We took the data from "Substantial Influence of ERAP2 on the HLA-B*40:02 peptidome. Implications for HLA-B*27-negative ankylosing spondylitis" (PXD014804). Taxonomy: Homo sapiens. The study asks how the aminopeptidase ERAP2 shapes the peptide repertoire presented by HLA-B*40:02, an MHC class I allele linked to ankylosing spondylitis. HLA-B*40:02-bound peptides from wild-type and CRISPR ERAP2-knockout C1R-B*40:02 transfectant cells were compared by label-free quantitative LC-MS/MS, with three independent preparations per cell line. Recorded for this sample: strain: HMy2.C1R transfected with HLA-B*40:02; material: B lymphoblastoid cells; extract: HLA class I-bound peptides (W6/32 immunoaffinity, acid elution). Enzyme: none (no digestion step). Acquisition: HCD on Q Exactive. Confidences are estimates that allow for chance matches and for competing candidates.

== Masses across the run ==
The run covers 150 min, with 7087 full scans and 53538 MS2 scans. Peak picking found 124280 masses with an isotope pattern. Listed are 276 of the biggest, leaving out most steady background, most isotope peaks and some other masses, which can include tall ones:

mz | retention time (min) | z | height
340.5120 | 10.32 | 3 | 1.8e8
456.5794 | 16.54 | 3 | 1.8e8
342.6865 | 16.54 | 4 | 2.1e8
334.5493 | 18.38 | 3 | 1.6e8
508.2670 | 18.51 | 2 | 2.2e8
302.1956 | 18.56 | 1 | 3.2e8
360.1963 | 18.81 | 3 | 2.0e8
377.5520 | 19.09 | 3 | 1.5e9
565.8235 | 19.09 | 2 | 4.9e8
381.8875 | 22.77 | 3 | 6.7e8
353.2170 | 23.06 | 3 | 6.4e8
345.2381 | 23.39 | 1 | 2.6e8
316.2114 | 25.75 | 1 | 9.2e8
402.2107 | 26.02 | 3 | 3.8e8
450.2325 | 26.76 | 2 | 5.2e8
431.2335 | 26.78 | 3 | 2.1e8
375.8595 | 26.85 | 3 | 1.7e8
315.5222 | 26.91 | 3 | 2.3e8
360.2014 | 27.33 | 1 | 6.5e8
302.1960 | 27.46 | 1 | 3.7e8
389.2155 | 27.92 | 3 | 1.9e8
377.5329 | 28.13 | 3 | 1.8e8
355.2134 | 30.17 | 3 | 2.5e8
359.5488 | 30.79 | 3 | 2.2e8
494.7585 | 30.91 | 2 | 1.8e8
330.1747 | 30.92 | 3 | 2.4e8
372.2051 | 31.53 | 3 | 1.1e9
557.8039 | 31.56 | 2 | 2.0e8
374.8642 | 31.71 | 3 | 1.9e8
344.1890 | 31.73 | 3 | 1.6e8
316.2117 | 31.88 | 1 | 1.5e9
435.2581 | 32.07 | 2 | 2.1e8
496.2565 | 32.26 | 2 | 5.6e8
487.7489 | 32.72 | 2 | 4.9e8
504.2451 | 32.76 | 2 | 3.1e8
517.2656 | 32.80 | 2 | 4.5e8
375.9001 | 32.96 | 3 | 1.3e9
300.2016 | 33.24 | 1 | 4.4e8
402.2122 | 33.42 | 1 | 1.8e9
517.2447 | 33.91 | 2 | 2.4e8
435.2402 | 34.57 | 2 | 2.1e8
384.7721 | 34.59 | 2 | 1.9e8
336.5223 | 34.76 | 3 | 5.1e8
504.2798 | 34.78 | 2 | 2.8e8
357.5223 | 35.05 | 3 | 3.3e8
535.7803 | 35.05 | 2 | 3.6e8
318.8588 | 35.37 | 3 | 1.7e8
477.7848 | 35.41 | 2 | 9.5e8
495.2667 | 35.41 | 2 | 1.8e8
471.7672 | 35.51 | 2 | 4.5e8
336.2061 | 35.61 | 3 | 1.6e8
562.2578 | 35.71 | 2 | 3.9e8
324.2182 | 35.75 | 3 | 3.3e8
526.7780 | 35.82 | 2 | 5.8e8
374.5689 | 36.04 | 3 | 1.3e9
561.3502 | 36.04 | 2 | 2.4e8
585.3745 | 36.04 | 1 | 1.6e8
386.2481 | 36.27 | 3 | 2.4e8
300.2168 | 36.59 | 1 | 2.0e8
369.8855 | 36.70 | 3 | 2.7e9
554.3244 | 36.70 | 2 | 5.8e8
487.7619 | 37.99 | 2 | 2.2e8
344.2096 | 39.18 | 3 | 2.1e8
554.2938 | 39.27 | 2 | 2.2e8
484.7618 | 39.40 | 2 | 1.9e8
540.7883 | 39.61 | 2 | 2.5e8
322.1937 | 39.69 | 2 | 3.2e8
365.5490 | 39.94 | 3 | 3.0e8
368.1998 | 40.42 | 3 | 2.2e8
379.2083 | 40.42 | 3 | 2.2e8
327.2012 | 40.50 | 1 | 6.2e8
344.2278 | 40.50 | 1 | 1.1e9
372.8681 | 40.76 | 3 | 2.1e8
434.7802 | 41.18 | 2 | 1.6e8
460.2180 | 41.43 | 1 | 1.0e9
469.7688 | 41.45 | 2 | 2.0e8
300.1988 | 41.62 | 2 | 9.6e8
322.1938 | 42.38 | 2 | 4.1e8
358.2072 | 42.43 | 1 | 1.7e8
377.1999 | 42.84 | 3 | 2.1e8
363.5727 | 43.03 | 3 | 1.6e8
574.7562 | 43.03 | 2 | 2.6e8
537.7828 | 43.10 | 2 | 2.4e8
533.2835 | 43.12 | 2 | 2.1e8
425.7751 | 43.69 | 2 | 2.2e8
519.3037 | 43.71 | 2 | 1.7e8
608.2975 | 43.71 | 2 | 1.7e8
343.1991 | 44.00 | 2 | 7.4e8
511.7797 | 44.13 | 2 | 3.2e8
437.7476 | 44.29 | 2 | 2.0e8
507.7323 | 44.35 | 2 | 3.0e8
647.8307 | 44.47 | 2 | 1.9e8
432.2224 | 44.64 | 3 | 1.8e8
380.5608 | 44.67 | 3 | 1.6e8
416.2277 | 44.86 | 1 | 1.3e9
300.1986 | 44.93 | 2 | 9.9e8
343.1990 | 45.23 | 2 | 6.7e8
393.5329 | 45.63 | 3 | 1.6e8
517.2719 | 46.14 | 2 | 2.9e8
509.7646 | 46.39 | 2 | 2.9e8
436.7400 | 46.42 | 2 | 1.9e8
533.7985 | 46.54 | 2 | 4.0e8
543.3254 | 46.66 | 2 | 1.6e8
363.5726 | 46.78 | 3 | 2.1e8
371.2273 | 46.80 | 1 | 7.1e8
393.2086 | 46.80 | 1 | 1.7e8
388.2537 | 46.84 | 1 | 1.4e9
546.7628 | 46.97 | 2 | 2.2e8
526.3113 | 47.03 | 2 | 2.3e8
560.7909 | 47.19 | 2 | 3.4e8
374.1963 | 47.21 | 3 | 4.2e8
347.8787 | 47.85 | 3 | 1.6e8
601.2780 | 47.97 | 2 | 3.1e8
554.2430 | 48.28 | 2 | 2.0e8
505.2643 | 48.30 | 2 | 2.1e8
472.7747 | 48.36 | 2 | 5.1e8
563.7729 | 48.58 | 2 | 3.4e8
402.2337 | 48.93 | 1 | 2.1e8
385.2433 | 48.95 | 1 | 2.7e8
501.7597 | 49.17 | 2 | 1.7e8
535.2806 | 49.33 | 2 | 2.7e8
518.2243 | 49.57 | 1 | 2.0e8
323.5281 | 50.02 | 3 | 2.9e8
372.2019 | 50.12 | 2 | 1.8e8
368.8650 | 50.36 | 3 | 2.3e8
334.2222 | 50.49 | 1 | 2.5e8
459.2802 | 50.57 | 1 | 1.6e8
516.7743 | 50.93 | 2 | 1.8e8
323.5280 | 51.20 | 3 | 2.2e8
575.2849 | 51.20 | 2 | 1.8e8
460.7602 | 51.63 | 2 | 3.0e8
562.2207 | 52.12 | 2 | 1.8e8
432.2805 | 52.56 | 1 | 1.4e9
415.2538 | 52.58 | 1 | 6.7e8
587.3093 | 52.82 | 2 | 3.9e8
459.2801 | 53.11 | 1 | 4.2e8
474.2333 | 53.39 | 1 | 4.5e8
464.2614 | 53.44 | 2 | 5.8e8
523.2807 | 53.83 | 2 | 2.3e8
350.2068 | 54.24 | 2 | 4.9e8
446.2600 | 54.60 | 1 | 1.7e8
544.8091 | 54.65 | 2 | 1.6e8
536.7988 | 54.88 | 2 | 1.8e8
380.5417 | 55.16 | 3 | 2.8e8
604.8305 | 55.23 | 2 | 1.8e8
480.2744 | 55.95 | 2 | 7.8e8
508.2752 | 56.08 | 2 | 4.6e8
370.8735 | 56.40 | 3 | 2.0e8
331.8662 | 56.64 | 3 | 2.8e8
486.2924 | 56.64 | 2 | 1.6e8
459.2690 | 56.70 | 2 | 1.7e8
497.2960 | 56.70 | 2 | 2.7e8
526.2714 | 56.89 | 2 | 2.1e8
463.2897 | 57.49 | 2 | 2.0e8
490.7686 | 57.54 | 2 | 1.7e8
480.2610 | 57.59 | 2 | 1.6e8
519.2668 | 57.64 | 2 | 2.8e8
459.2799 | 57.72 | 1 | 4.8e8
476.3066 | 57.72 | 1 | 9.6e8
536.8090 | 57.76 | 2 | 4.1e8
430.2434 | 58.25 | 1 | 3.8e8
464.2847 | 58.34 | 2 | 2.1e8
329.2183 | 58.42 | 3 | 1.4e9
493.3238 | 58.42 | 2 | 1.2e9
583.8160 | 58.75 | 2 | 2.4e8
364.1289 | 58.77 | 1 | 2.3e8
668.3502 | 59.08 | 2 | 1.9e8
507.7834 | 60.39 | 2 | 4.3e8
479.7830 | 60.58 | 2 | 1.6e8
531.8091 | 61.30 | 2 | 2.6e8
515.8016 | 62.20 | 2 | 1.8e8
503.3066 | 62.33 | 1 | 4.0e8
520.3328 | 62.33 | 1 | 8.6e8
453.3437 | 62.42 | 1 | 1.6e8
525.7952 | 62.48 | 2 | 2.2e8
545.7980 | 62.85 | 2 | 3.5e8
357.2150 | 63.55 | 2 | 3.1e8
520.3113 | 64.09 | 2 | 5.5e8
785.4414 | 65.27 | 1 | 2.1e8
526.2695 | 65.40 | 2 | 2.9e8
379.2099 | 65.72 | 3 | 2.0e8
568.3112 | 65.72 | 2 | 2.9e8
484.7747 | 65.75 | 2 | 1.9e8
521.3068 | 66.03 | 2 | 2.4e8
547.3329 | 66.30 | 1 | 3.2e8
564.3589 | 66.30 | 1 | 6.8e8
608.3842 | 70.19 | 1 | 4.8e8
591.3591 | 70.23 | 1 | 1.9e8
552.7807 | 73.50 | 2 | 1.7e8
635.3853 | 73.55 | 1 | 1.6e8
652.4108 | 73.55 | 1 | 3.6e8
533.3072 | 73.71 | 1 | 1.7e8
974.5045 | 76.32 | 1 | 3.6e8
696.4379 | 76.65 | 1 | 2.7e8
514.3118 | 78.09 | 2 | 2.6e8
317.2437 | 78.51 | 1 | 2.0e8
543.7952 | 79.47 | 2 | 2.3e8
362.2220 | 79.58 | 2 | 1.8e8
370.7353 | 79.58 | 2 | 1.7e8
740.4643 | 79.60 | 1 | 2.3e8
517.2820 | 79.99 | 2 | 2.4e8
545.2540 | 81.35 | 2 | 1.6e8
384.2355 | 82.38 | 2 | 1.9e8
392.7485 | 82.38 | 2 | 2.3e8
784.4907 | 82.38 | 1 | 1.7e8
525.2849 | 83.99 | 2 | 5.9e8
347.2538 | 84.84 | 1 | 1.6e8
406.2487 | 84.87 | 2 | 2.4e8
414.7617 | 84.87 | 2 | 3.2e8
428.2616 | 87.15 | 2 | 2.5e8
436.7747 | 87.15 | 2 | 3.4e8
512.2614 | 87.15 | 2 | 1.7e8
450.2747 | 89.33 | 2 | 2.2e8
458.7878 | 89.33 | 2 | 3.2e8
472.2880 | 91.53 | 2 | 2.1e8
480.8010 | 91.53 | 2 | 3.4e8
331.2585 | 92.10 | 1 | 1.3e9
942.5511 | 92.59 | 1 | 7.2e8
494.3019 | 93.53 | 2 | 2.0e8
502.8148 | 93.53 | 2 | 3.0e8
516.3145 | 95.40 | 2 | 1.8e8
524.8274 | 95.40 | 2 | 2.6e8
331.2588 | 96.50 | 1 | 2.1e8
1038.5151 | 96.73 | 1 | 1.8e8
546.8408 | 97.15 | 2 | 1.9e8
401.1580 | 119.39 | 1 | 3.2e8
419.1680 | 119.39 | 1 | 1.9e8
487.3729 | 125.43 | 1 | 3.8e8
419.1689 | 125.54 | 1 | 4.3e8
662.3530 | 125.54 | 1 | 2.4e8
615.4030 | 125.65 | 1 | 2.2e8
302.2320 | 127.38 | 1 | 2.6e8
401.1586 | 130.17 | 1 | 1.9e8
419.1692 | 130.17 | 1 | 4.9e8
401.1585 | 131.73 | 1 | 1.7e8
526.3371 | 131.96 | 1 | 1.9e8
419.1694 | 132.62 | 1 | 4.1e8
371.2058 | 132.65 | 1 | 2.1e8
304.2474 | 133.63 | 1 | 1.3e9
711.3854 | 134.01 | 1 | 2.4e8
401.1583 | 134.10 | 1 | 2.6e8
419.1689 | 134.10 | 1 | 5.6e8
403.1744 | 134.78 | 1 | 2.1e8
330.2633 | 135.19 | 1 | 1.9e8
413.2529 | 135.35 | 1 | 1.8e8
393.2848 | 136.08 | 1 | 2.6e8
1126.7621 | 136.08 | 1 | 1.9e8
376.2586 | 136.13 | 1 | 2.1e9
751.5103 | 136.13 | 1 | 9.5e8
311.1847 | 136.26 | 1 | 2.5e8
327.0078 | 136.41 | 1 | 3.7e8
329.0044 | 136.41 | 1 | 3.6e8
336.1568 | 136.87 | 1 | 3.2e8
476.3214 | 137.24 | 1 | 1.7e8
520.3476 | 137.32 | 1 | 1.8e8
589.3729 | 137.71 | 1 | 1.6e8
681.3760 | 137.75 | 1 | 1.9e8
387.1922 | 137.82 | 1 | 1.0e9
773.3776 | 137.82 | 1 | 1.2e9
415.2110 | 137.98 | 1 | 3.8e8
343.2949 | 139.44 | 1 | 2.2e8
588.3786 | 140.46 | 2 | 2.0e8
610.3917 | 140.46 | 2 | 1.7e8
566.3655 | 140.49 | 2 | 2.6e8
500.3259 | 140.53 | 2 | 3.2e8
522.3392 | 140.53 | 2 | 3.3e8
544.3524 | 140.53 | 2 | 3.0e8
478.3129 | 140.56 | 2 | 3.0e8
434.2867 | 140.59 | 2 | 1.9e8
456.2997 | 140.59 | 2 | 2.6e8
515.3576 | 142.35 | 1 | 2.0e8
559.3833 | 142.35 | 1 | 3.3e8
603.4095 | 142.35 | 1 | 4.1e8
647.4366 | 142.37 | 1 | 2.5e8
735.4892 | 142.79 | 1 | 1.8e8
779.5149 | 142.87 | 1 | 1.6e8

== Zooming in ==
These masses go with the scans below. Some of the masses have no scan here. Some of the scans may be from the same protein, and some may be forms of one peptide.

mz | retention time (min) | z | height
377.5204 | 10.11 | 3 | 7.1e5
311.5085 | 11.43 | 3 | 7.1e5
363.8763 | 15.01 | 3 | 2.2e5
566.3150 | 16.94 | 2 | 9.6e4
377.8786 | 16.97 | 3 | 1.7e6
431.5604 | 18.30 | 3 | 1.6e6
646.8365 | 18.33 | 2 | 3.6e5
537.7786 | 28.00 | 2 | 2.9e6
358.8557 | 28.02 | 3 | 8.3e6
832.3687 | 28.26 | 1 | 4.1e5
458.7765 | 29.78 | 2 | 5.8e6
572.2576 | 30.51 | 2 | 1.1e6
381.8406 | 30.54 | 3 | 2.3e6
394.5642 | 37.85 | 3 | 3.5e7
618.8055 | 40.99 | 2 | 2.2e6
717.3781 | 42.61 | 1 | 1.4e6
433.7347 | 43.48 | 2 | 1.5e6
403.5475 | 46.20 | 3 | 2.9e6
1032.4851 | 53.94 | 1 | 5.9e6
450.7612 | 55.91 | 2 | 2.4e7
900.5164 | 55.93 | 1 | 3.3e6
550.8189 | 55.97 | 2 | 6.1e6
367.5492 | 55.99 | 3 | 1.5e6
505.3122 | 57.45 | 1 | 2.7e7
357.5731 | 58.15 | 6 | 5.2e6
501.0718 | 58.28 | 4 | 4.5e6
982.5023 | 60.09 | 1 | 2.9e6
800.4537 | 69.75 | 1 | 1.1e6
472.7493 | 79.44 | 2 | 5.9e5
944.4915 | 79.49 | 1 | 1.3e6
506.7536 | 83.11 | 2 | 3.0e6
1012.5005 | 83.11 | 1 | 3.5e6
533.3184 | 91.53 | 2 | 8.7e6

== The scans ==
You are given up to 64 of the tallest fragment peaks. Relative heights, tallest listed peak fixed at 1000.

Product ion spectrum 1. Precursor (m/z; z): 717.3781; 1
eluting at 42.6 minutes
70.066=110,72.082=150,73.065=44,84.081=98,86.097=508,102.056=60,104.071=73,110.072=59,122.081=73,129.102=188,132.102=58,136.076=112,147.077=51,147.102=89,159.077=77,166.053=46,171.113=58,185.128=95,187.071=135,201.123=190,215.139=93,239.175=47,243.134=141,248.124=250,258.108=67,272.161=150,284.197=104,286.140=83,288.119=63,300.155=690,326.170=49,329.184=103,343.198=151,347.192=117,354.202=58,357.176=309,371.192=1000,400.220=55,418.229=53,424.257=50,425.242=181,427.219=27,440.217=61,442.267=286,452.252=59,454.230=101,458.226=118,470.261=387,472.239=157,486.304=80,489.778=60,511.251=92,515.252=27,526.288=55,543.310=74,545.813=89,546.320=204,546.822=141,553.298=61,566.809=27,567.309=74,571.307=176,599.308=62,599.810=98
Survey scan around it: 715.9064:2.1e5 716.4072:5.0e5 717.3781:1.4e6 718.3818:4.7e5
Interpreted peaks:
147.077,y(2) +GA
248.124,y(3) +T
347.192,y(4) +V
418.229,y(5) +A
187.071,b(2) +GE
300.155,b(3) +I
371.192,b(4) +A
470.261,b(5) +V
571.307,b(6) +T
329.184,y(4)-H2O
400.220,y(5)-H2O
452.252,b(5)-H2O
553.298,b(6)-H2O
159.077,a(2)
272.161,a(3)
343.198,a(4)
442.267,a(5)
543.310,a(6)
171.113,AV internal
185.128,IA internal
201.123,VT internal
215.139,EI-CO internal
243.134,EI internal
284.197,IAV internal
72.082,imm. V
86.097,imm. L/I
102.056,imm. E
Sequence: GEIAVTGA, near certain
Protein: Protein mono-ADP-ribosyltransferase PARP9 (PARP9, Q8IXQ6)

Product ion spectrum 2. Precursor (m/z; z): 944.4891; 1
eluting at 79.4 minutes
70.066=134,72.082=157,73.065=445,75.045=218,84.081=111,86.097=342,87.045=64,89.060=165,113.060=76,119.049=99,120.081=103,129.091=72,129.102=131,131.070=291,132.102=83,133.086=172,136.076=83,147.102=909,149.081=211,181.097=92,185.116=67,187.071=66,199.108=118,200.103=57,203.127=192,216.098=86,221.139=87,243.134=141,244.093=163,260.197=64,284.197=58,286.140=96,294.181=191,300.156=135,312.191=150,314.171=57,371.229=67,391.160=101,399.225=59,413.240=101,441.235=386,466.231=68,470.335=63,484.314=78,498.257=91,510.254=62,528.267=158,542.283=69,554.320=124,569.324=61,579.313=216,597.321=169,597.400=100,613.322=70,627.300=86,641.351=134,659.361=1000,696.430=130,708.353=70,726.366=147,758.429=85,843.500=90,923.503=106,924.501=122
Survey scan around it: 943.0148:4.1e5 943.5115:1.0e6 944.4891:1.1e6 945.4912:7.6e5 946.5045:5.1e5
Interpreted peaks:
132.102,y(1) +L
659.361,y(6)
758.429,y(7) +V
187.071,b(2) +GE
286.140,b(3) +V
597.321,b(6) +PTI
726.366,b(7) +E
641.351,y(6)-H2O
466.231,b(5)-H2O
579.313,b(6)-H2O
708.353,b(7)-H2O
294.181,PTI-H2O internal
312.191,PTI internal
441.235,PTIE internal
528.267,PTIES internal
70.066,imm. P
72.082,imm. V
86.097,imm. L/I
Sequence: GEVPTIESL, very likely
Protein: Ras GTPase-activating-like protein IQGAP1 (IQGAP1, P46940)

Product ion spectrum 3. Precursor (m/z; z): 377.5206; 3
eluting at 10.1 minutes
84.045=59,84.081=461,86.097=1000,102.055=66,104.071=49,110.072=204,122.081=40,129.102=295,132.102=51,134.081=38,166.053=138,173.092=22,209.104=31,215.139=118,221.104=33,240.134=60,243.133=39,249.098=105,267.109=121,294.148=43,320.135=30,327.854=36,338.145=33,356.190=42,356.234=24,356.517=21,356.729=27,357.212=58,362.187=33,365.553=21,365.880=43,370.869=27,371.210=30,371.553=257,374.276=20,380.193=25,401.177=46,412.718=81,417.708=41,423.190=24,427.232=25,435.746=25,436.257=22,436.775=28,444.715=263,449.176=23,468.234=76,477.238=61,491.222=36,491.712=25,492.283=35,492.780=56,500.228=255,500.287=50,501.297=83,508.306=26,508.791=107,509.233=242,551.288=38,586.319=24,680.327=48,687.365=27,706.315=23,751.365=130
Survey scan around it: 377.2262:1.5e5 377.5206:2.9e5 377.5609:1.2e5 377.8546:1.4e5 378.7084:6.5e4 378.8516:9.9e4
Interpreted peaks:
166.053,y(1) +M(ox)
294.148,y(2) +K
423.190,y(3) +E
551.288,y(4) +K
680.327,y(5) +E
751.365,y(6) +A
444.715,y(7)^2 +H
509.233,y(8)^2 +E
243.133,b(2) +IE
380.193,b(3) +H
687.365,y(6)-CH4SO
412.718,y(7)-CH4SO^2
477.238,y(8)-CH4SO^2
500.228,y(8)-H2O^2
215.139,a(2)
356.190,precursor-CH4SO^3
209.104,HA internal
249.098,EH-H2O internal
267.109,EH internal
320.135,EHA-H2O internal
338.145,EHA internal
84.045,imm. E-H2O
84.081,imm. K-NH3
86.097,imm. L/I
102.055,imm. E
110.072,imm. H
Sequence: IEHAEKEKM(ox), near certain
Protein: T-complex protein 1 subunit beta (CCT2, P78371)

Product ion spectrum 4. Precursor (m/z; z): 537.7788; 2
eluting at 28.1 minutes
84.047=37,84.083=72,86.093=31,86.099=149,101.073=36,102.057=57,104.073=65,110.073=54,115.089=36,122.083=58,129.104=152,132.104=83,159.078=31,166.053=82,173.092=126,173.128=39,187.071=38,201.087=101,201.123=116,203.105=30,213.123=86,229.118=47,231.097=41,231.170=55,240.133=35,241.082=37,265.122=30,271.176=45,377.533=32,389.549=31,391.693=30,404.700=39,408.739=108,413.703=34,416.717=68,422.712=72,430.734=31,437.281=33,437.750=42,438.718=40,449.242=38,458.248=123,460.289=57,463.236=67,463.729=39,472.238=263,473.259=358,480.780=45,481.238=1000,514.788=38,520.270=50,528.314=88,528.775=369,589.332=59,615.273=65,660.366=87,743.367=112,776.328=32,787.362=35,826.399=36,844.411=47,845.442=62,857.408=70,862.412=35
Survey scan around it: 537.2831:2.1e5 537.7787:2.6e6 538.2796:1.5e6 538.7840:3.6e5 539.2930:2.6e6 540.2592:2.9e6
Interpreted peaks:
132.104,y(1) +L
460.289,y(4) +TAR
589.332,y(5) +E
660.366,y(6) +A
408.739,y(7)^2 +R
473.259,y(8)^2 +E
615.273,b(5)
787.362,b(7) +TA
472.238,b(8)^2 +R
271.176,y(2)-NH3
241.082,b(2)-H2O
463.236,b(8)-H2O^2
463.729,b(8)-NH3^2
231.097,a(2)
528.775,precursor-H2O^2
86.099,imm. L/I
Sequence: EERAETARL, near certain
Protein: T-complex protein 1 subunit beta (CCT2, P78371)

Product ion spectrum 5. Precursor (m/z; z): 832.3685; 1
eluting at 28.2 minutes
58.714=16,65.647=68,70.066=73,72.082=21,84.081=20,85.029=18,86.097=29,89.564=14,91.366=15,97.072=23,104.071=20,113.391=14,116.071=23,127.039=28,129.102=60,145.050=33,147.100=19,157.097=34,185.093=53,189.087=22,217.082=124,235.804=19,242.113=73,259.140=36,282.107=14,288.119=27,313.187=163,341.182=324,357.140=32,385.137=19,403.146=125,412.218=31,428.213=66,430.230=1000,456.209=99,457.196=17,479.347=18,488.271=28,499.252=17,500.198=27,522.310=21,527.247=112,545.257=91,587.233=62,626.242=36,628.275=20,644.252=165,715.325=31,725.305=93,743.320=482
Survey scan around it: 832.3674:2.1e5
Interpreted peaks:
430.230,y(5)
545.257,y(6) +D
217.082,b(2) +SE
288.119,b(3) +A
403.146,b(4) +D
500.198,b(5) +P
587.233,b(6) +S
644.252,b(7) +G
743.320,b(8) +V
412.218,y(5)-H2O
527.247,y(6)-H2O
385.137,b(4)-H2O
626.242,b(7)-H2O
725.305,b(8)-H2O
189.087,a(2)
715.325,a(8)
129.102,GV-CO internal
157.097,GV internal
185.093,PS internal
242.113,PSG internal
341.182,PSGV internal
357.140,DPSG internal
70.066,imm. P
72.082,imm. V
Sequence: SEADPSGVA, near certain
Protein: Apoptosis regulatory protein Siva (SIVA1, O15304)

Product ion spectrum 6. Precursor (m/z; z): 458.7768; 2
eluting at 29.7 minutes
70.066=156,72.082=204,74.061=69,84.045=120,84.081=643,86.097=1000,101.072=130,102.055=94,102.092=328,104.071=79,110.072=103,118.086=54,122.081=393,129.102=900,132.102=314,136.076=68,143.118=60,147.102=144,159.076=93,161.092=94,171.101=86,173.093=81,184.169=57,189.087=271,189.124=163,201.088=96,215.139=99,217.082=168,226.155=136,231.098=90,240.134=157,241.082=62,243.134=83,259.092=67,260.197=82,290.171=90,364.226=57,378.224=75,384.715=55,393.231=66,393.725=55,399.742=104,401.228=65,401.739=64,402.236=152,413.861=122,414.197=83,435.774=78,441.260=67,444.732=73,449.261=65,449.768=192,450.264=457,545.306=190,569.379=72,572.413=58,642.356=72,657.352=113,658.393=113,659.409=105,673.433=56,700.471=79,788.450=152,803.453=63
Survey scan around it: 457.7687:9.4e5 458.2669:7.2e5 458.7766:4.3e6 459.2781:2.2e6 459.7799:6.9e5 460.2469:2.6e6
Interpreted peaks:
132.102,y(1) +L
189.124,y(2) +G
290.171,y(3) +T
659.409,y(6) +KIQ
788.450,y(7) +E
393.231,b(7)^2
240.134,b(2)-H2O
384.715,b(7)-NH3^2
449.768,precursor-H2O^2
450.264,precursor-NH3^2
74.061,imm. T
84.045,imm. E-H2O
84.081,imm. K-NH3
86.097,imm. L/I
101.072,imm. Q
102.055,imm. E
Sequence: KEKIQTGL, near certain
Protein: Ras GTPase-activating-like protein IQGAP1 (IQGAP1, P46940)

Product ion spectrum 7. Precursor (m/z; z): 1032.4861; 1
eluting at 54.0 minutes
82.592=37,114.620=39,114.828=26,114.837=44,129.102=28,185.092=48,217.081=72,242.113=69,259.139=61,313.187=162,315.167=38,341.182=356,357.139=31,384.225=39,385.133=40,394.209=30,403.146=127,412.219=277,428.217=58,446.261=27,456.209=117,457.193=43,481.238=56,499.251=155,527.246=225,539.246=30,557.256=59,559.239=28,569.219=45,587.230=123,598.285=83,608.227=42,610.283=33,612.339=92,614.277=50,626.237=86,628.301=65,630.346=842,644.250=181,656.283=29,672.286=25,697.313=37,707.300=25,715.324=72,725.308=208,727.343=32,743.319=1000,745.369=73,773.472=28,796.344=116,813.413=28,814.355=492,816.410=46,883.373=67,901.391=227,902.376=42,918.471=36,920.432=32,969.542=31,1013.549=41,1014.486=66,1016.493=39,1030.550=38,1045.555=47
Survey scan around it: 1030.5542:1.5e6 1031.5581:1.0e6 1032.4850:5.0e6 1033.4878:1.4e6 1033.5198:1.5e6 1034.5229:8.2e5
Compared with scan 5, the neutral mass is about 200.12 Da heavier. The peaks in common include scan 5's b(2), b(4), b(6), b(7) and b(8). Shifted by that mass: that scan's y(5) to 630.346 (y(7) here), y(6) to 745.369 (y(8) here).
Interpreted peaks:
446.261,y(5)
630.346,y(7) +PS
745.369,y(8) +D
816.410,y(9) +A
217.081,b(2) +SE
403.146,b(4) +AD
587.230,b(6) +PS
644.250,b(7) +G
743.319,b(8) +V
814.355,b(9) +A
901.391,b(10) +S
612.339,y(7)-H2O
569.219,b(6)-H2O
626.237,b(7)-H2O
725.308,b(8)-H2O
796.344,b(9)-H2O
883.373,b(10)-H2O
715.324,a(8)
185.092,PS internal
242.113,PSG internal
315.167,SGVA internal
341.182,PSGV internal
357.139,DPSG internal
412.219,PSGVA internal
499.251,PSGVAS internal
Sequence: SEADPSGVASI, near certain
Protein: Apoptosis regulatory protein Siva (SIVA1, O15304)

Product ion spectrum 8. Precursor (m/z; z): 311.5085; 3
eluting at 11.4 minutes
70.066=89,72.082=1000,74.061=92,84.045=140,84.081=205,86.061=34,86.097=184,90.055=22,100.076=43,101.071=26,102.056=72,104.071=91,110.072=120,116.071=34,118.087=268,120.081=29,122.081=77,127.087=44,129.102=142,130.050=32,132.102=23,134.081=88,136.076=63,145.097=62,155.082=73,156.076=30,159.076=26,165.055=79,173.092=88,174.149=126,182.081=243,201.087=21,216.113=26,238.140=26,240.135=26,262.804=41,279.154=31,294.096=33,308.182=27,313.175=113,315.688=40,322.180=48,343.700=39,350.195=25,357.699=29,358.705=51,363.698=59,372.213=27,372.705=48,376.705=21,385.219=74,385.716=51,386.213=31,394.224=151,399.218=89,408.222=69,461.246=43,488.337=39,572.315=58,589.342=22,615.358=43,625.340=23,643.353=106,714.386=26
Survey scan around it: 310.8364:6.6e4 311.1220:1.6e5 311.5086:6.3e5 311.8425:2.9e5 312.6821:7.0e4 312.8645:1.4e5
Interpreted peaks:
118.087,y(1) +V
201.087,b(2) +AE
572.315,b(5) +RSK
643.353,b(6) +A
322.180,b(6)^2
372.705,b(7)^2 +T
408.222,b(8)^2 +A
100.076,y(1)-H2O
625.340,b(6)-H2O
313.175,b(6)-H2O^2
363.698,b(7)-H2O^2
399.218,b(8)-H2O^2
173.092,a(2)
615.358,a(6)
72.082,imm. V
74.061,imm. T
84.045,imm. E-H2O
84.081,imm. K-NH3
102.056,imm. E
Sequence: AERSKATAV, very likely
Protein: Src-like-adapter 2 (SLA2, Q9H6Q3)

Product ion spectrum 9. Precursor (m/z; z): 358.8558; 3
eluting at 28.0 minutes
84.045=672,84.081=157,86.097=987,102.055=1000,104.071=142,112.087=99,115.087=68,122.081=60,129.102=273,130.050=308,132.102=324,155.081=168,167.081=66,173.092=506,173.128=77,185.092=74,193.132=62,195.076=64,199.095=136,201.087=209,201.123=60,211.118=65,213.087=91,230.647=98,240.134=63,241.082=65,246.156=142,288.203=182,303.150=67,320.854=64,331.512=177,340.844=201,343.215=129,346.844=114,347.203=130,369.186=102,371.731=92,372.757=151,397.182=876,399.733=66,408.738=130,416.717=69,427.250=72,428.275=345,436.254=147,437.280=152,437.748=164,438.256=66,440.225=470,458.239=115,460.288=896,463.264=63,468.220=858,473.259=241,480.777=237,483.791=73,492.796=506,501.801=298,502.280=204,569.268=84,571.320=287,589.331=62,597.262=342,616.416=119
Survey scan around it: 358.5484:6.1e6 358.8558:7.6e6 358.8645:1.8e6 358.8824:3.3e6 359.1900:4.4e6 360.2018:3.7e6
Same neutral mass as scan 4, in a different charge state and at about the same time. Recurring here: that scan's y(1), y(4), y(5), y(7)^2 and y(8)^2.
Interpreted peaks:
132.102,y(1) +L
288.203,y(2) +R
460.288,y(4) +TA
230.647,y(4)^2
589.331,y(5) +E
408.738,y(7)^2 +RA
473.259,y(8)^2 +E
571.320,y(5)-H2O
399.733,y(7)-H2O^2
241.082,b(2)-H2O
397.182,b(3)-H2O
199.095,b(3)-H2O^2
468.220,b(4)-H2O
597.262,b(5)-H2O
102.055,a(1)
155.081,TA-H2O internal
173.092,TA internal
201.087,AE internal
458.239,RAET internal
84.045,imm. E-H2O
86.097,imm. L/I
112.087,imm. R-NH3
Sequence: EERAETARL, near certain
Protein: T-complex protein 1 subunit beta (CCT2, P78371)

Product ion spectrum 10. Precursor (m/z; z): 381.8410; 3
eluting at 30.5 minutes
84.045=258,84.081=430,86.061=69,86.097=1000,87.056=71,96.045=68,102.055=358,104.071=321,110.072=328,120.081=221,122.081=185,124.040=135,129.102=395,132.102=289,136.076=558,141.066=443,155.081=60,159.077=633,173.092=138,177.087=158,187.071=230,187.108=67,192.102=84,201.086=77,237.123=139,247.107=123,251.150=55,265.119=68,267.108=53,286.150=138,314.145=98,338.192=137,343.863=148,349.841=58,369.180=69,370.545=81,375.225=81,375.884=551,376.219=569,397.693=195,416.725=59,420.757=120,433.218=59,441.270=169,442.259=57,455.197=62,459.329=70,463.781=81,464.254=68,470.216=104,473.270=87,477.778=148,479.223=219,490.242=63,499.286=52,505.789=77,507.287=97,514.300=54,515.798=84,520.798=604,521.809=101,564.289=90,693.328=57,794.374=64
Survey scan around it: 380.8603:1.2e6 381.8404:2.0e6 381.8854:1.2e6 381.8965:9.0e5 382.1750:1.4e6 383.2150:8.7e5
Interpreted peaks:
177.087,y(2) +SA
314.145,y(3) +H
564.289,y(5) +HL
693.328,y(6) +E
794.374,y(7) +T
397.693,y(7)^2
479.223,y(8)^2 +Y
187.071,b(2) +GE
470.216,y(8)-H2O^2
159.077,a(2)
84.045,imm. E-H2O
86.097,imm. L/I
102.055,imm. E
110.072,imm. H
136.076,imm. Y
Sequence: GEYTEHLHSA, near certain
Protein: Alpha-globin transcription factor CP2 (TFCP2, Q12800) (or a close relative)

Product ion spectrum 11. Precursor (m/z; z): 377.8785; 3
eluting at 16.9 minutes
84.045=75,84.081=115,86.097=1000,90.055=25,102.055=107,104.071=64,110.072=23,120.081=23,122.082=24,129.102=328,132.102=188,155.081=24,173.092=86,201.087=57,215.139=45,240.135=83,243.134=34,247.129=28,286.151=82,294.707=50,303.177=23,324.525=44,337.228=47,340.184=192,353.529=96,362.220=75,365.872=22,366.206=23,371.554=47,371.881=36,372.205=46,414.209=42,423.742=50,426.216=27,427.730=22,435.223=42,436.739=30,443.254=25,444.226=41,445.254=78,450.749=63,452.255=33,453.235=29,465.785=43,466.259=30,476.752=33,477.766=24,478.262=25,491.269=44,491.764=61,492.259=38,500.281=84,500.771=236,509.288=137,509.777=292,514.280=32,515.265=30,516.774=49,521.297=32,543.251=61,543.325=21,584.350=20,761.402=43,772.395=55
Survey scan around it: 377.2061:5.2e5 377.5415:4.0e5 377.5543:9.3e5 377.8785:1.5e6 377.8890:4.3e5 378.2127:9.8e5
Interpreted peaks:
132.102,y(1) +L
247.129,y(2) +D
761.402,y(6)
445.254,y(7)^2 +K
509.777,y(8)^2 +E
340.184,y(8)^3
243.134,b(2) +IE
500.281,b(4) +KE
443.254,b(7)^2 +KEK
500.771,b(8)^2 +D
436.739,y(7)-NH3^2
491.764,b(8)-H2O^2
492.259,b(8)-NH3^2
215.139,a(2)
371.881,precursor-H2O^3
372.205,precursor-NH3^3
84.045,imm. E-H2O
84.081,imm. K-NH3
86.097,imm. L/I
102.055,imm. E
Sequence: IEKEKEKDL, near certain
Protein: Lysine-specific demethylase 5A (KDM5A, P29375)

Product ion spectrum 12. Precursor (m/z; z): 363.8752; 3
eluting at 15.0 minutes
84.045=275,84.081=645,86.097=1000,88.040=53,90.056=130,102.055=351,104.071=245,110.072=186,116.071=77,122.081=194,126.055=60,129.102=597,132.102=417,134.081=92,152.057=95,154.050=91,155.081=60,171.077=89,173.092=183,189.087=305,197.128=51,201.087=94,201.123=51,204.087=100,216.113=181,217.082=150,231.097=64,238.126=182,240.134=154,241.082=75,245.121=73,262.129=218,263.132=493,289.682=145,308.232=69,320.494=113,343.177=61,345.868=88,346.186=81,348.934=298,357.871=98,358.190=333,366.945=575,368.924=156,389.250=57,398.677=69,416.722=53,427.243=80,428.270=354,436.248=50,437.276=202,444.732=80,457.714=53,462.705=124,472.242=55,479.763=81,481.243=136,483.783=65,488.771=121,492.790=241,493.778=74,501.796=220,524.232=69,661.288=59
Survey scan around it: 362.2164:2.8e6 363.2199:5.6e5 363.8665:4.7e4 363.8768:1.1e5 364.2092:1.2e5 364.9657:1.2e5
Interpreted peaks:
132.102,y(1) +L
308.232,y(5)^2
437.276,y(7)^2 +EE
501.796,y(8)^2 +E
217.082,b(2) +SE
479.763,b(8)^2
428.270,y(7)-H2O^2
492.790,y(8)-H2O^2
189.087,a(2)
357.871,precursor-H2O^3
84.045,imm. E-H2O
84.081,imm. K-NH3
86.097,imm. L/I
102.055,imm. E
Sequence: SEEEKKKVL, very likely
Protein: Gypsy retrotransposon integrase-like protein 1 (GIN1, Q9NXP7)

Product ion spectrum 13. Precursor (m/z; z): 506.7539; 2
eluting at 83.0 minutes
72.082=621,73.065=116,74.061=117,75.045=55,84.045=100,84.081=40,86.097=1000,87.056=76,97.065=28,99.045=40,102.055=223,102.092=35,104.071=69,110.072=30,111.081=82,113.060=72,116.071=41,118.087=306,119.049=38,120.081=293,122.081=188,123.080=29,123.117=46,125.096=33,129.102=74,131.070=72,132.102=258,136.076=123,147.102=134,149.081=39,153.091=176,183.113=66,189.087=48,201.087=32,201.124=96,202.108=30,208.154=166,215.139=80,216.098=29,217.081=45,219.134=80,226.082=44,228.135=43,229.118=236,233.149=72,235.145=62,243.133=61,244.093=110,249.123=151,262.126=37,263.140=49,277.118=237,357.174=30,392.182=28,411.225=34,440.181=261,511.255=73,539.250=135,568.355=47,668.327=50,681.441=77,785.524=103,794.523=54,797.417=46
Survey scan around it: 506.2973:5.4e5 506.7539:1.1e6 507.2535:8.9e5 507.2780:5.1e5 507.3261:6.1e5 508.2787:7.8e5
Interpreted peaks:
118.087,y(1) +V
277.118,b(2) +FE
440.181,b(3) +Y
539.250,b(4) +V
229.118,y(2)-H2O
249.123,a(2)
511.255,a(4)
216.098,NE-CO internal
226.082,NE-H2O internal
228.135,IN internal
235.145,YV-CO internal
244.093,NE internal
263.140,YV internal
357.174,INE internal
392.182,EYV internal
72.082,imm. V
84.045,imm. E-H2O
86.097,imm. L/I
87.056,imm. N
102.055,imm. E
120.081,imm. F
136.076,imm. Y
Sequence: FEYVINEV, very likely
Protein: DDB1- and CUL4-associated factor 15 (DCAF15, Q66K64)

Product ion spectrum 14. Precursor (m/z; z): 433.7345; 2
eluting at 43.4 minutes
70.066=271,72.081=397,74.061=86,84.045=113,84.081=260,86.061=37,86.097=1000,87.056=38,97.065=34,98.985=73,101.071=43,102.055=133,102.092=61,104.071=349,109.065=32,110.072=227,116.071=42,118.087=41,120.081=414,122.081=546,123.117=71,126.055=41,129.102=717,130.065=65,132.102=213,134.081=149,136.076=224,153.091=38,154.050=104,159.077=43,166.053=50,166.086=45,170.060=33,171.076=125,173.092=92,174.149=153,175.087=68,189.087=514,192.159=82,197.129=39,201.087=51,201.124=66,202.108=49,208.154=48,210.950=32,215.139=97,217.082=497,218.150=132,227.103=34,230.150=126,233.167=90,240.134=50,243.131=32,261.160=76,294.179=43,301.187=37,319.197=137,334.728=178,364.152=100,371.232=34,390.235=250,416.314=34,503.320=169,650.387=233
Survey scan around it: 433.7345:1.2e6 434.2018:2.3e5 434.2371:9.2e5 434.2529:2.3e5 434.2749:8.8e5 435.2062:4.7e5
Interpreted peaks:
218.150,y(2) +KA
319.197,y(3) +T
390.235,y(4) +A
503.320,y(5) +L
650.387,y(6) +F
217.082,b(2) +SE
364.152,b(3) +F
201.124,y(2)-NH3
301.187,y(3)-H2O
189.087,a(2)
74.061,imm. T
84.045,imm. E-H2O
84.081,imm. K-NH3
86.097,imm. L/I
102.055,imm. E
120.081,imm. F
Sequence: SEFLATKA, near certain
Protein: Protein mono-ADP-ribosyltransferase PARP9 (PARP9, Q8IXQ6)

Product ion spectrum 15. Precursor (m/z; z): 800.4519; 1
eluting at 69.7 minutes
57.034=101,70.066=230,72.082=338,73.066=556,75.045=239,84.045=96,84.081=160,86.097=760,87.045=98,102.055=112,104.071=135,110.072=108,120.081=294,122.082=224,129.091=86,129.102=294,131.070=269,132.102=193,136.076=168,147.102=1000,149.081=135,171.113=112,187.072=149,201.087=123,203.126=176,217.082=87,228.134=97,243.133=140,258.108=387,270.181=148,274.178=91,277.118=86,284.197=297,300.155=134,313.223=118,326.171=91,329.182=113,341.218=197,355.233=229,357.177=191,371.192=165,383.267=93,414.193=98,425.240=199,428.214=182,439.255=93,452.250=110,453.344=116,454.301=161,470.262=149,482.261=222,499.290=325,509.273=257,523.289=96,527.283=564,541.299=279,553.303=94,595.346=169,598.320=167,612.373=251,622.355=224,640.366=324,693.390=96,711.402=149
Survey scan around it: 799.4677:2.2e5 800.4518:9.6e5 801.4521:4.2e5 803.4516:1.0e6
Interpreted peaks:
274.178,y(3) +LAA
187.072,b(2) +GE
258.108,b(3) +A
357.177,b(4) +V
414.193,b(5) +G
527.283,b(6) +L
640.366,b(7) +L
711.402,b(8) +A
509.273,b(6)-H2O
622.355,b(7)-H2O
693.390,b(8)-H2O
329.182,a(4)
499.290,a(6)
612.373,a(7)
228.134,AVG internal
270.181,VGL internal
284.197,GLL internal
300.155,EAV internal
341.218,AVGL internal
355.233,GLLA internal
383.267,VGLL internal
72.082,imm. V
84.045,imm. E-H2O
86.097,imm. L/I
102.055,imm. E
Sequence: GEAVGLLAA, near certain
Protein: DNA-directed RNA polymerase I subunit RPA1 (POLR1A, O95602)

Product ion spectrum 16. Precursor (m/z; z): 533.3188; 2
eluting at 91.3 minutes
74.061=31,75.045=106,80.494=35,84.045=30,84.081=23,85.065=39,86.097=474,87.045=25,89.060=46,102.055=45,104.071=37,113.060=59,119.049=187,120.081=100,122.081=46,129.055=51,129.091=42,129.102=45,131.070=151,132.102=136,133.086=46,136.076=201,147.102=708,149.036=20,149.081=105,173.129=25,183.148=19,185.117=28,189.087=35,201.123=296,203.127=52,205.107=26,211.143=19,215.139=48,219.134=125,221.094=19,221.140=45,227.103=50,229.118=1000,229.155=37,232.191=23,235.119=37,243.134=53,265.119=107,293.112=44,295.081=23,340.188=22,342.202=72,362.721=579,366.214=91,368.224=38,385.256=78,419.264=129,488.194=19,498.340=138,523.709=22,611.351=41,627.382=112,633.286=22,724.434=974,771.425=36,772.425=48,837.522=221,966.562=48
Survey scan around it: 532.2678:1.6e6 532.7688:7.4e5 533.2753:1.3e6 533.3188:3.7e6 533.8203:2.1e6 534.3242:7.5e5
Interpreted peaks:
132.102,y(1) +L
385.256,y(3) +PR
498.340,y(4) +L
627.382,y(5) +E
724.434,y(6) +P
362.721,y(6)^2
837.522,y(7) +L
419.264,y(7)^2
966.562,y(8) +E
229.118,b(2) +VE
342.202,b(3) +L
201.123,a(2)
183.148,LP-CO internal
211.143,LP internal
215.139,EL-CO internal
227.103,PE internal
243.134,EL internal
340.188,ELP internal
84.045,imm. E-H2O
86.097,imm. L/I
102.055,imm. E
Sequence: VELPELPRL, near certain
Protein: Lysine-specific demethylase 5A (KDM5A, P29375)

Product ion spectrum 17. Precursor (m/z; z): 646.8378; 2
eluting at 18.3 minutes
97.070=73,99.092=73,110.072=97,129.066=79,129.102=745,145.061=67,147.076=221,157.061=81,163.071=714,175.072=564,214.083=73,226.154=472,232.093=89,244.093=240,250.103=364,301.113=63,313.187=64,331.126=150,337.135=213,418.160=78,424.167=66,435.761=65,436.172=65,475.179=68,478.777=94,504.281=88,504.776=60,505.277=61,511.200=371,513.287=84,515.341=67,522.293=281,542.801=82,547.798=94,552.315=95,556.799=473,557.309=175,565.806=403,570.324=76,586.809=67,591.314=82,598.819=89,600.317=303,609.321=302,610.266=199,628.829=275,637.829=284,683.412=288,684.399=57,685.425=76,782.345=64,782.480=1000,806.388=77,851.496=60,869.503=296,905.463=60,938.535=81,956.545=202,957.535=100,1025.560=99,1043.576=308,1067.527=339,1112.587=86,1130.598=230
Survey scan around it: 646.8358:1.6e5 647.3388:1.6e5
Interpreted peaks:
163.071,y(2) +SG
250.103,y(3) +S
337.135,y(4) +S
424.167,y(5) +S
511.200,y(6) +S
610.266,y(7) +V
1067.527,y(11)
226.154,b(2) +PK
313.187,b(3) +S
570.324,b(5) +KE
683.412,b(6) +L
782.480,b(7) +V
869.503,b(8) +S
956.545,b(9) +S
478.777,b(9)^2
1043.576,b(10) +S
522.293,b(10)^2
1130.598,b(11) +S
565.806,b(11)^2
609.321,b(12)^2 +S
145.061,y(2)-H2O
232.093,y(3)-H2O
552.315,b(5)-H2O
851.496,b(8)-H2O
938.535,b(9)-H2O
1025.560,b(10)-H2O
513.287,b(10)-H2O^2
1112.587,b(11)-H2O
556.799,b(11)-H2O^2
600.317,b(12)-H2O^2
637.829,precursor-H2O^2
147.076,SS-CO internal
157.061,SS-H2O internal
175.072,SS internal
Sequence: PKSKELVSSSSSG, near certain
Protein: Activated RNA polymerase II transcriptional coactivator p15 (SUB1, P53999)

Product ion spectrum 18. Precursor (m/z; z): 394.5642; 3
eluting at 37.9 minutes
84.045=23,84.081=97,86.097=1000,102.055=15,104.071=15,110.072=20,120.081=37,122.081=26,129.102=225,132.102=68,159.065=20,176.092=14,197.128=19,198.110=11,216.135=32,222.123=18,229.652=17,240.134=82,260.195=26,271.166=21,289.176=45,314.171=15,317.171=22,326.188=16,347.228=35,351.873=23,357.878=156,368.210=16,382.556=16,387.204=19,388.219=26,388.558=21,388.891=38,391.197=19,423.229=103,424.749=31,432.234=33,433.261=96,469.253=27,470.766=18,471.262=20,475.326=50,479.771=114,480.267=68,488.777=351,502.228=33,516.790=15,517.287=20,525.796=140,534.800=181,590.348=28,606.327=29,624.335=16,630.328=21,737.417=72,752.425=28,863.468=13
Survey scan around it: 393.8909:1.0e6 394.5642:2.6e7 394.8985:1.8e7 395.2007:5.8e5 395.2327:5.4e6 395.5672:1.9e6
Interpreted peaks: none
Sequence: no reliable match

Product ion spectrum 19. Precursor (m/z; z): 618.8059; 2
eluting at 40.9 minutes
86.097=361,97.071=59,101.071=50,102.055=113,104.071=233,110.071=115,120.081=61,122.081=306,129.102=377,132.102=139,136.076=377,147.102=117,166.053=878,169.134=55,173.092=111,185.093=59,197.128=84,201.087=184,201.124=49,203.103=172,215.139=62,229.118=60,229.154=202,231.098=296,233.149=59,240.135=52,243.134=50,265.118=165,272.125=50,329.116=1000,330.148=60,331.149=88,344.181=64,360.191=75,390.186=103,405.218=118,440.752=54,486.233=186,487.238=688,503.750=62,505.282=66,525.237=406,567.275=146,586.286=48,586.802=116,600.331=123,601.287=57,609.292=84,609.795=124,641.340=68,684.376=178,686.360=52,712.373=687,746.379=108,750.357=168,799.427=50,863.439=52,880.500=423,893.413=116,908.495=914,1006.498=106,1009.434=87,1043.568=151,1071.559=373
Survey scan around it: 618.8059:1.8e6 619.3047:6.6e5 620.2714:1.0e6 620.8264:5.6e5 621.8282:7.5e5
Interpreted peaks:
166.053,y(1) +M(ox)
329.116,y(2) +Y
525.237,y(4) +PV
201.087,b(2) +AE
641.340,b(7)
712.373,b(8) +A
405.218,b(9)^2 +P
908.495,b(10) +V
1071.559,b(11) +Y
265.118,y(2)-CH4SO
173.092,a(2)
684.376,a(8)
880.500,a(10)
1043.568,a(11)
609.795,precursor-H2O^2
169.134,PV-CO internal
197.128,PV internal
360.191,PVY internal
102.055,imm. E
136.076,imm. Y
Sequence: AERVGAGAPVYM(ox), near certain
Protein: Histone H2A type 2-A (H2AC18, Q6FI13) (or a close relative)

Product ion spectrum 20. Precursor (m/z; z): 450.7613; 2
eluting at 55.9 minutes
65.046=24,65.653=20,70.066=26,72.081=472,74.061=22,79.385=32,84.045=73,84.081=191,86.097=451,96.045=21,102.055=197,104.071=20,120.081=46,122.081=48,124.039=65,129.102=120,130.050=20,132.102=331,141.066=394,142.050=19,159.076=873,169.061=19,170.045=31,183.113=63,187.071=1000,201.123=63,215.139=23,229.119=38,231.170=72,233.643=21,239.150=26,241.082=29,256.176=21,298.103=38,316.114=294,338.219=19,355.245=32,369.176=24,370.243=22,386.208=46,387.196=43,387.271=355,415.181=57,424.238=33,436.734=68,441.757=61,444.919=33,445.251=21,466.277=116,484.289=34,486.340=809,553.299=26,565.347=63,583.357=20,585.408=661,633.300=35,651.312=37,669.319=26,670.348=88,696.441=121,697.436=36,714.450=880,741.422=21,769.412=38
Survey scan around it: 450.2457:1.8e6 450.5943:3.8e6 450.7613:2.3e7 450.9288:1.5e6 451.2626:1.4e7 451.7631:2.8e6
Interpreted peaks:
132.102,y(1) +L
231.170,y(2) +V
387.271,y(3) +R
486.340,y(4) +V
585.408,y(5) +V
714.450,y(6) +E
187.071,b(2) +GE
316.114,b(3) +E
415.181,b(4) +V
670.348,b(6) +VR
769.412,b(7) +V
370.243,y(3)-NH3
696.441,y(6)-H2O
169.061,b(2)-H2O
298.103,b(3)-H2O
159.076,a(2)
741.422,a(7)
441.757,precursor-H2O^2
201.123,EV-CO internal
229.119,EV internal
256.176,VR internal
355.245,VVR internal
484.289,EVVR internal
72.081,imm. V
84.045,imm. E-H2O
86.097,imm. L/I
102.055,imm. E
Sequence: GEEVVRVL, near certain
Protein: Telomere length regulation protein TEL2 homolog (TELO2, Q9Y4R8)

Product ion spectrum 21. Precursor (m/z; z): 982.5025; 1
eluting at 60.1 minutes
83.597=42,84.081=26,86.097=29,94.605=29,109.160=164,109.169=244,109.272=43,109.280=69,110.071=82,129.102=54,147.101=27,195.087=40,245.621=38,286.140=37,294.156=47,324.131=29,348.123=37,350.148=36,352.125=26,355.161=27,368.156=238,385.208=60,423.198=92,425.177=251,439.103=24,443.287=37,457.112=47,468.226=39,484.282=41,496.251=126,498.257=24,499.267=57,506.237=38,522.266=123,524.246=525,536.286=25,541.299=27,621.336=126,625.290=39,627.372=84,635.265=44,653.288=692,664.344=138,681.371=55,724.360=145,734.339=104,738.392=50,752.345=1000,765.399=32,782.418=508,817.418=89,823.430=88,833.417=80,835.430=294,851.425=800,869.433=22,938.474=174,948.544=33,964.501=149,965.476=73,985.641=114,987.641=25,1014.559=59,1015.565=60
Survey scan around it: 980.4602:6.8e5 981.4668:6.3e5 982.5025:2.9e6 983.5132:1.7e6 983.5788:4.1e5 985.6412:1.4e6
Interpreted peaks:
681.371,y(5)
782.418,y(6) +T
498.257,b(5)
817.418,b(7) +YR
664.344,y(5)-NH3
765.399,y(6)-NH3
964.501,precursor-H2O
965.476,precursor-NH3
Sequence: AETPVYRF, very likely
Protein: Nuclear receptor coactivator 3 (NCOA3, Q9Y6Q9)

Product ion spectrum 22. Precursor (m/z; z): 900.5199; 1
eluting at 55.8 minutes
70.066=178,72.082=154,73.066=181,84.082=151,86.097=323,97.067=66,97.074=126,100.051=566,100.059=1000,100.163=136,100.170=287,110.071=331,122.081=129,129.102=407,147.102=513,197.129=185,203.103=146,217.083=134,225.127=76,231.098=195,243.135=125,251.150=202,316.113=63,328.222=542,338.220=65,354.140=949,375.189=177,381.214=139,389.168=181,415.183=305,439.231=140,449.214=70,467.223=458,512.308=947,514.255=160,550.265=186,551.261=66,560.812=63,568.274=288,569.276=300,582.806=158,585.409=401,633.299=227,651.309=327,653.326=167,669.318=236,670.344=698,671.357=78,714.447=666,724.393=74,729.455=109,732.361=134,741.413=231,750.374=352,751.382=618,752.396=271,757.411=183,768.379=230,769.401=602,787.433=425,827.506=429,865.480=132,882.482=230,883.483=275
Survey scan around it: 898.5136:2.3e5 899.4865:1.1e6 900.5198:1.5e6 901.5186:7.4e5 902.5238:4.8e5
Same neutral mass as scan 20, at another charge and at about the same time. Shared peaks include scan 20's b(3), b(4), b(6), y(5) and y(6).
Interpreted peaks:
585.409,y(5)
714.447,y(6) +E
316.113,b(3) +GEE
415.183,b(4) +V
514.255,b(5) +V
670.344,b(6) +R
653.326,b(6)-NH3
752.396,b(7)-NH3
883.483,precursor-NH3
72.082,imm. V
86.097,imm. L/I
Sequence: GEEVVRVL, near certain
Protein: Telomere length regulation protein TEL2 homolog (TELO2, Q9Y4R8)

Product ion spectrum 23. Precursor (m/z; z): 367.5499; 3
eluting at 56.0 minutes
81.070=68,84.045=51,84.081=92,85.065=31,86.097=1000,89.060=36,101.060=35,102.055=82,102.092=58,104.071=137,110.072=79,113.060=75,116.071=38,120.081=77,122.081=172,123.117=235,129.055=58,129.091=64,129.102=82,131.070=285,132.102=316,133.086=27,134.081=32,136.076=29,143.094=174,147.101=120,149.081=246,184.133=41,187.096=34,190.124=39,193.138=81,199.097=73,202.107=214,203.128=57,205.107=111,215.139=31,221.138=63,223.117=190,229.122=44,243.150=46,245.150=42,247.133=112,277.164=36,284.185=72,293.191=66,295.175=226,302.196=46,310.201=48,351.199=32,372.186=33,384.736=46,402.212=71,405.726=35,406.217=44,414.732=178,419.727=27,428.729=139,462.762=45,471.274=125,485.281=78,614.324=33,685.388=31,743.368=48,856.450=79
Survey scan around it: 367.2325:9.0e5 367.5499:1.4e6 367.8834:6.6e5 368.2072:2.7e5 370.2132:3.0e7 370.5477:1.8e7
Interpreted peaks:
132.102,y(1) +L
485.281,b(4)
614.324,b(5) +E
743.368,b(6) +E
372.186,b(6)^2
856.450,b(7) +L
428.729,b(7)^2
419.727,b(7)-H2O^2
84.045,imm. E-H2O
84.081,imm. K-NH3
86.097,imm. L/I
102.055,imm. E
Sequence: REKAEELLL, near certain
Protein: Src-like-adapter 2 (SLA2, Q9H6Q3)

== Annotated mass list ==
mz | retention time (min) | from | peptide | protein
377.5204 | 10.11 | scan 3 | IEHAEKEKM(ox) | CCT2
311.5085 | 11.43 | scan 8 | AERSKATAV | SLA2
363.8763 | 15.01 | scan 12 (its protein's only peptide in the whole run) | SEEEKKKVL | GIN1 (rests on one peptide)
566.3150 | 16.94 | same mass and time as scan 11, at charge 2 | IEKEKEKDL | KDM5A
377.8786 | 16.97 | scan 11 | IEKEKEKDL | KDM5A
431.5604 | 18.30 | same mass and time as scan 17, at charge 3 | PKSKELVSSSSSG | SUB1
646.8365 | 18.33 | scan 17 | PKSKELVSSSSSG | SUB1
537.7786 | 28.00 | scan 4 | EERAETARL | CCT2
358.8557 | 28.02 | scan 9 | EERAETARL | CCT2
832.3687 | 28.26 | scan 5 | SEADPSGVA | SIVA1
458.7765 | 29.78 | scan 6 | KEKIQTGL | IQGAP1
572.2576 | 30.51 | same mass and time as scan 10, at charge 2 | GEYTEHLHSA | TFCP2 (or a close relative)
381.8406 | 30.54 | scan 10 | GEYTEHLHSA | TFCP2 (or a close relative)
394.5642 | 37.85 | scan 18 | not assigned | -
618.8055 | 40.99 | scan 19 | AERVGAGAPVYM(ox) | H2AC18 (or a close relative)
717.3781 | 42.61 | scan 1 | GEIAVTGA | PARP9
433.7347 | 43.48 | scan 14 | SEFLATKA | PARP9
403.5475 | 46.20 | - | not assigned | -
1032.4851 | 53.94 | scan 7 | SEADPSGVASI | SIVA1
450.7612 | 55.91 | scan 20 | GEEVVRVL | TELO2
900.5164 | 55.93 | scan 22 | GEEVVRVL | TELO2
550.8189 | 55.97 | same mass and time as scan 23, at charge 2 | REKAEELLL | SLA2
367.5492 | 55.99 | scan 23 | REKAEELLL | SLA2
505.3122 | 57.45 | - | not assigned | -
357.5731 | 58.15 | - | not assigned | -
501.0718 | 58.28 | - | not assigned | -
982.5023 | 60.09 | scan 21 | AETPVYRF | NCOA3
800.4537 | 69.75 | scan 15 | GEAVGLLAA | POLR1A
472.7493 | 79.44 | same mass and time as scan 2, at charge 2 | GEVPTIESL | IQGAP1
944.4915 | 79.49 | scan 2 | GEVPTIESL | IQGAP1
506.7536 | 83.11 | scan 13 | FEYVINEV | DCAF15
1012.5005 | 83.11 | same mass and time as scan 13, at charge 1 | FEYVINEV | DCAF15
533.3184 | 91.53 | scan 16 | VELPELPRL | KDM5A

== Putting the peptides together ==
- Scans 1 and 14: 2 peptides of Protein mono-ADP-ribosyltransferase PARP9 (PARP9, Q8IXQ6). These scans cover residues 178-185 and 362-369 of its 854 residues.
- Scans 2 and 6: 2 peptides of Ras GTPase-activating-like protein IQGAP1 (IQGAP1, P46940). These scans cover residues 1332-1340 and 1456-1463 of its 1657 residues.
- Scans 3, 4 and 9: 2 peptides of T-complex protein 1 subunit beta (CCT2, P78371). These scans cover residues 18-26 and 267-275 of its 535 residues.
- Scans 5 and 7: 2 peptides of Apoptosis regulatory protein Siva (SIVA1, O15304). These scans cover residues 102-112 of its 175 residues.
- Scans 8 and 23: 2 peptides of Src-like-adapter 2 (SLA2, Q9H6Q3). These scans cover residues 30-38 and 101-109 of its 261 residues.
- Scans 11 and 16: 2 peptides of Lysine-specific demethylase 5A (KDM5A, P29375). These scans cover residues 886-894 and 1097-1105 of its 1690 residues.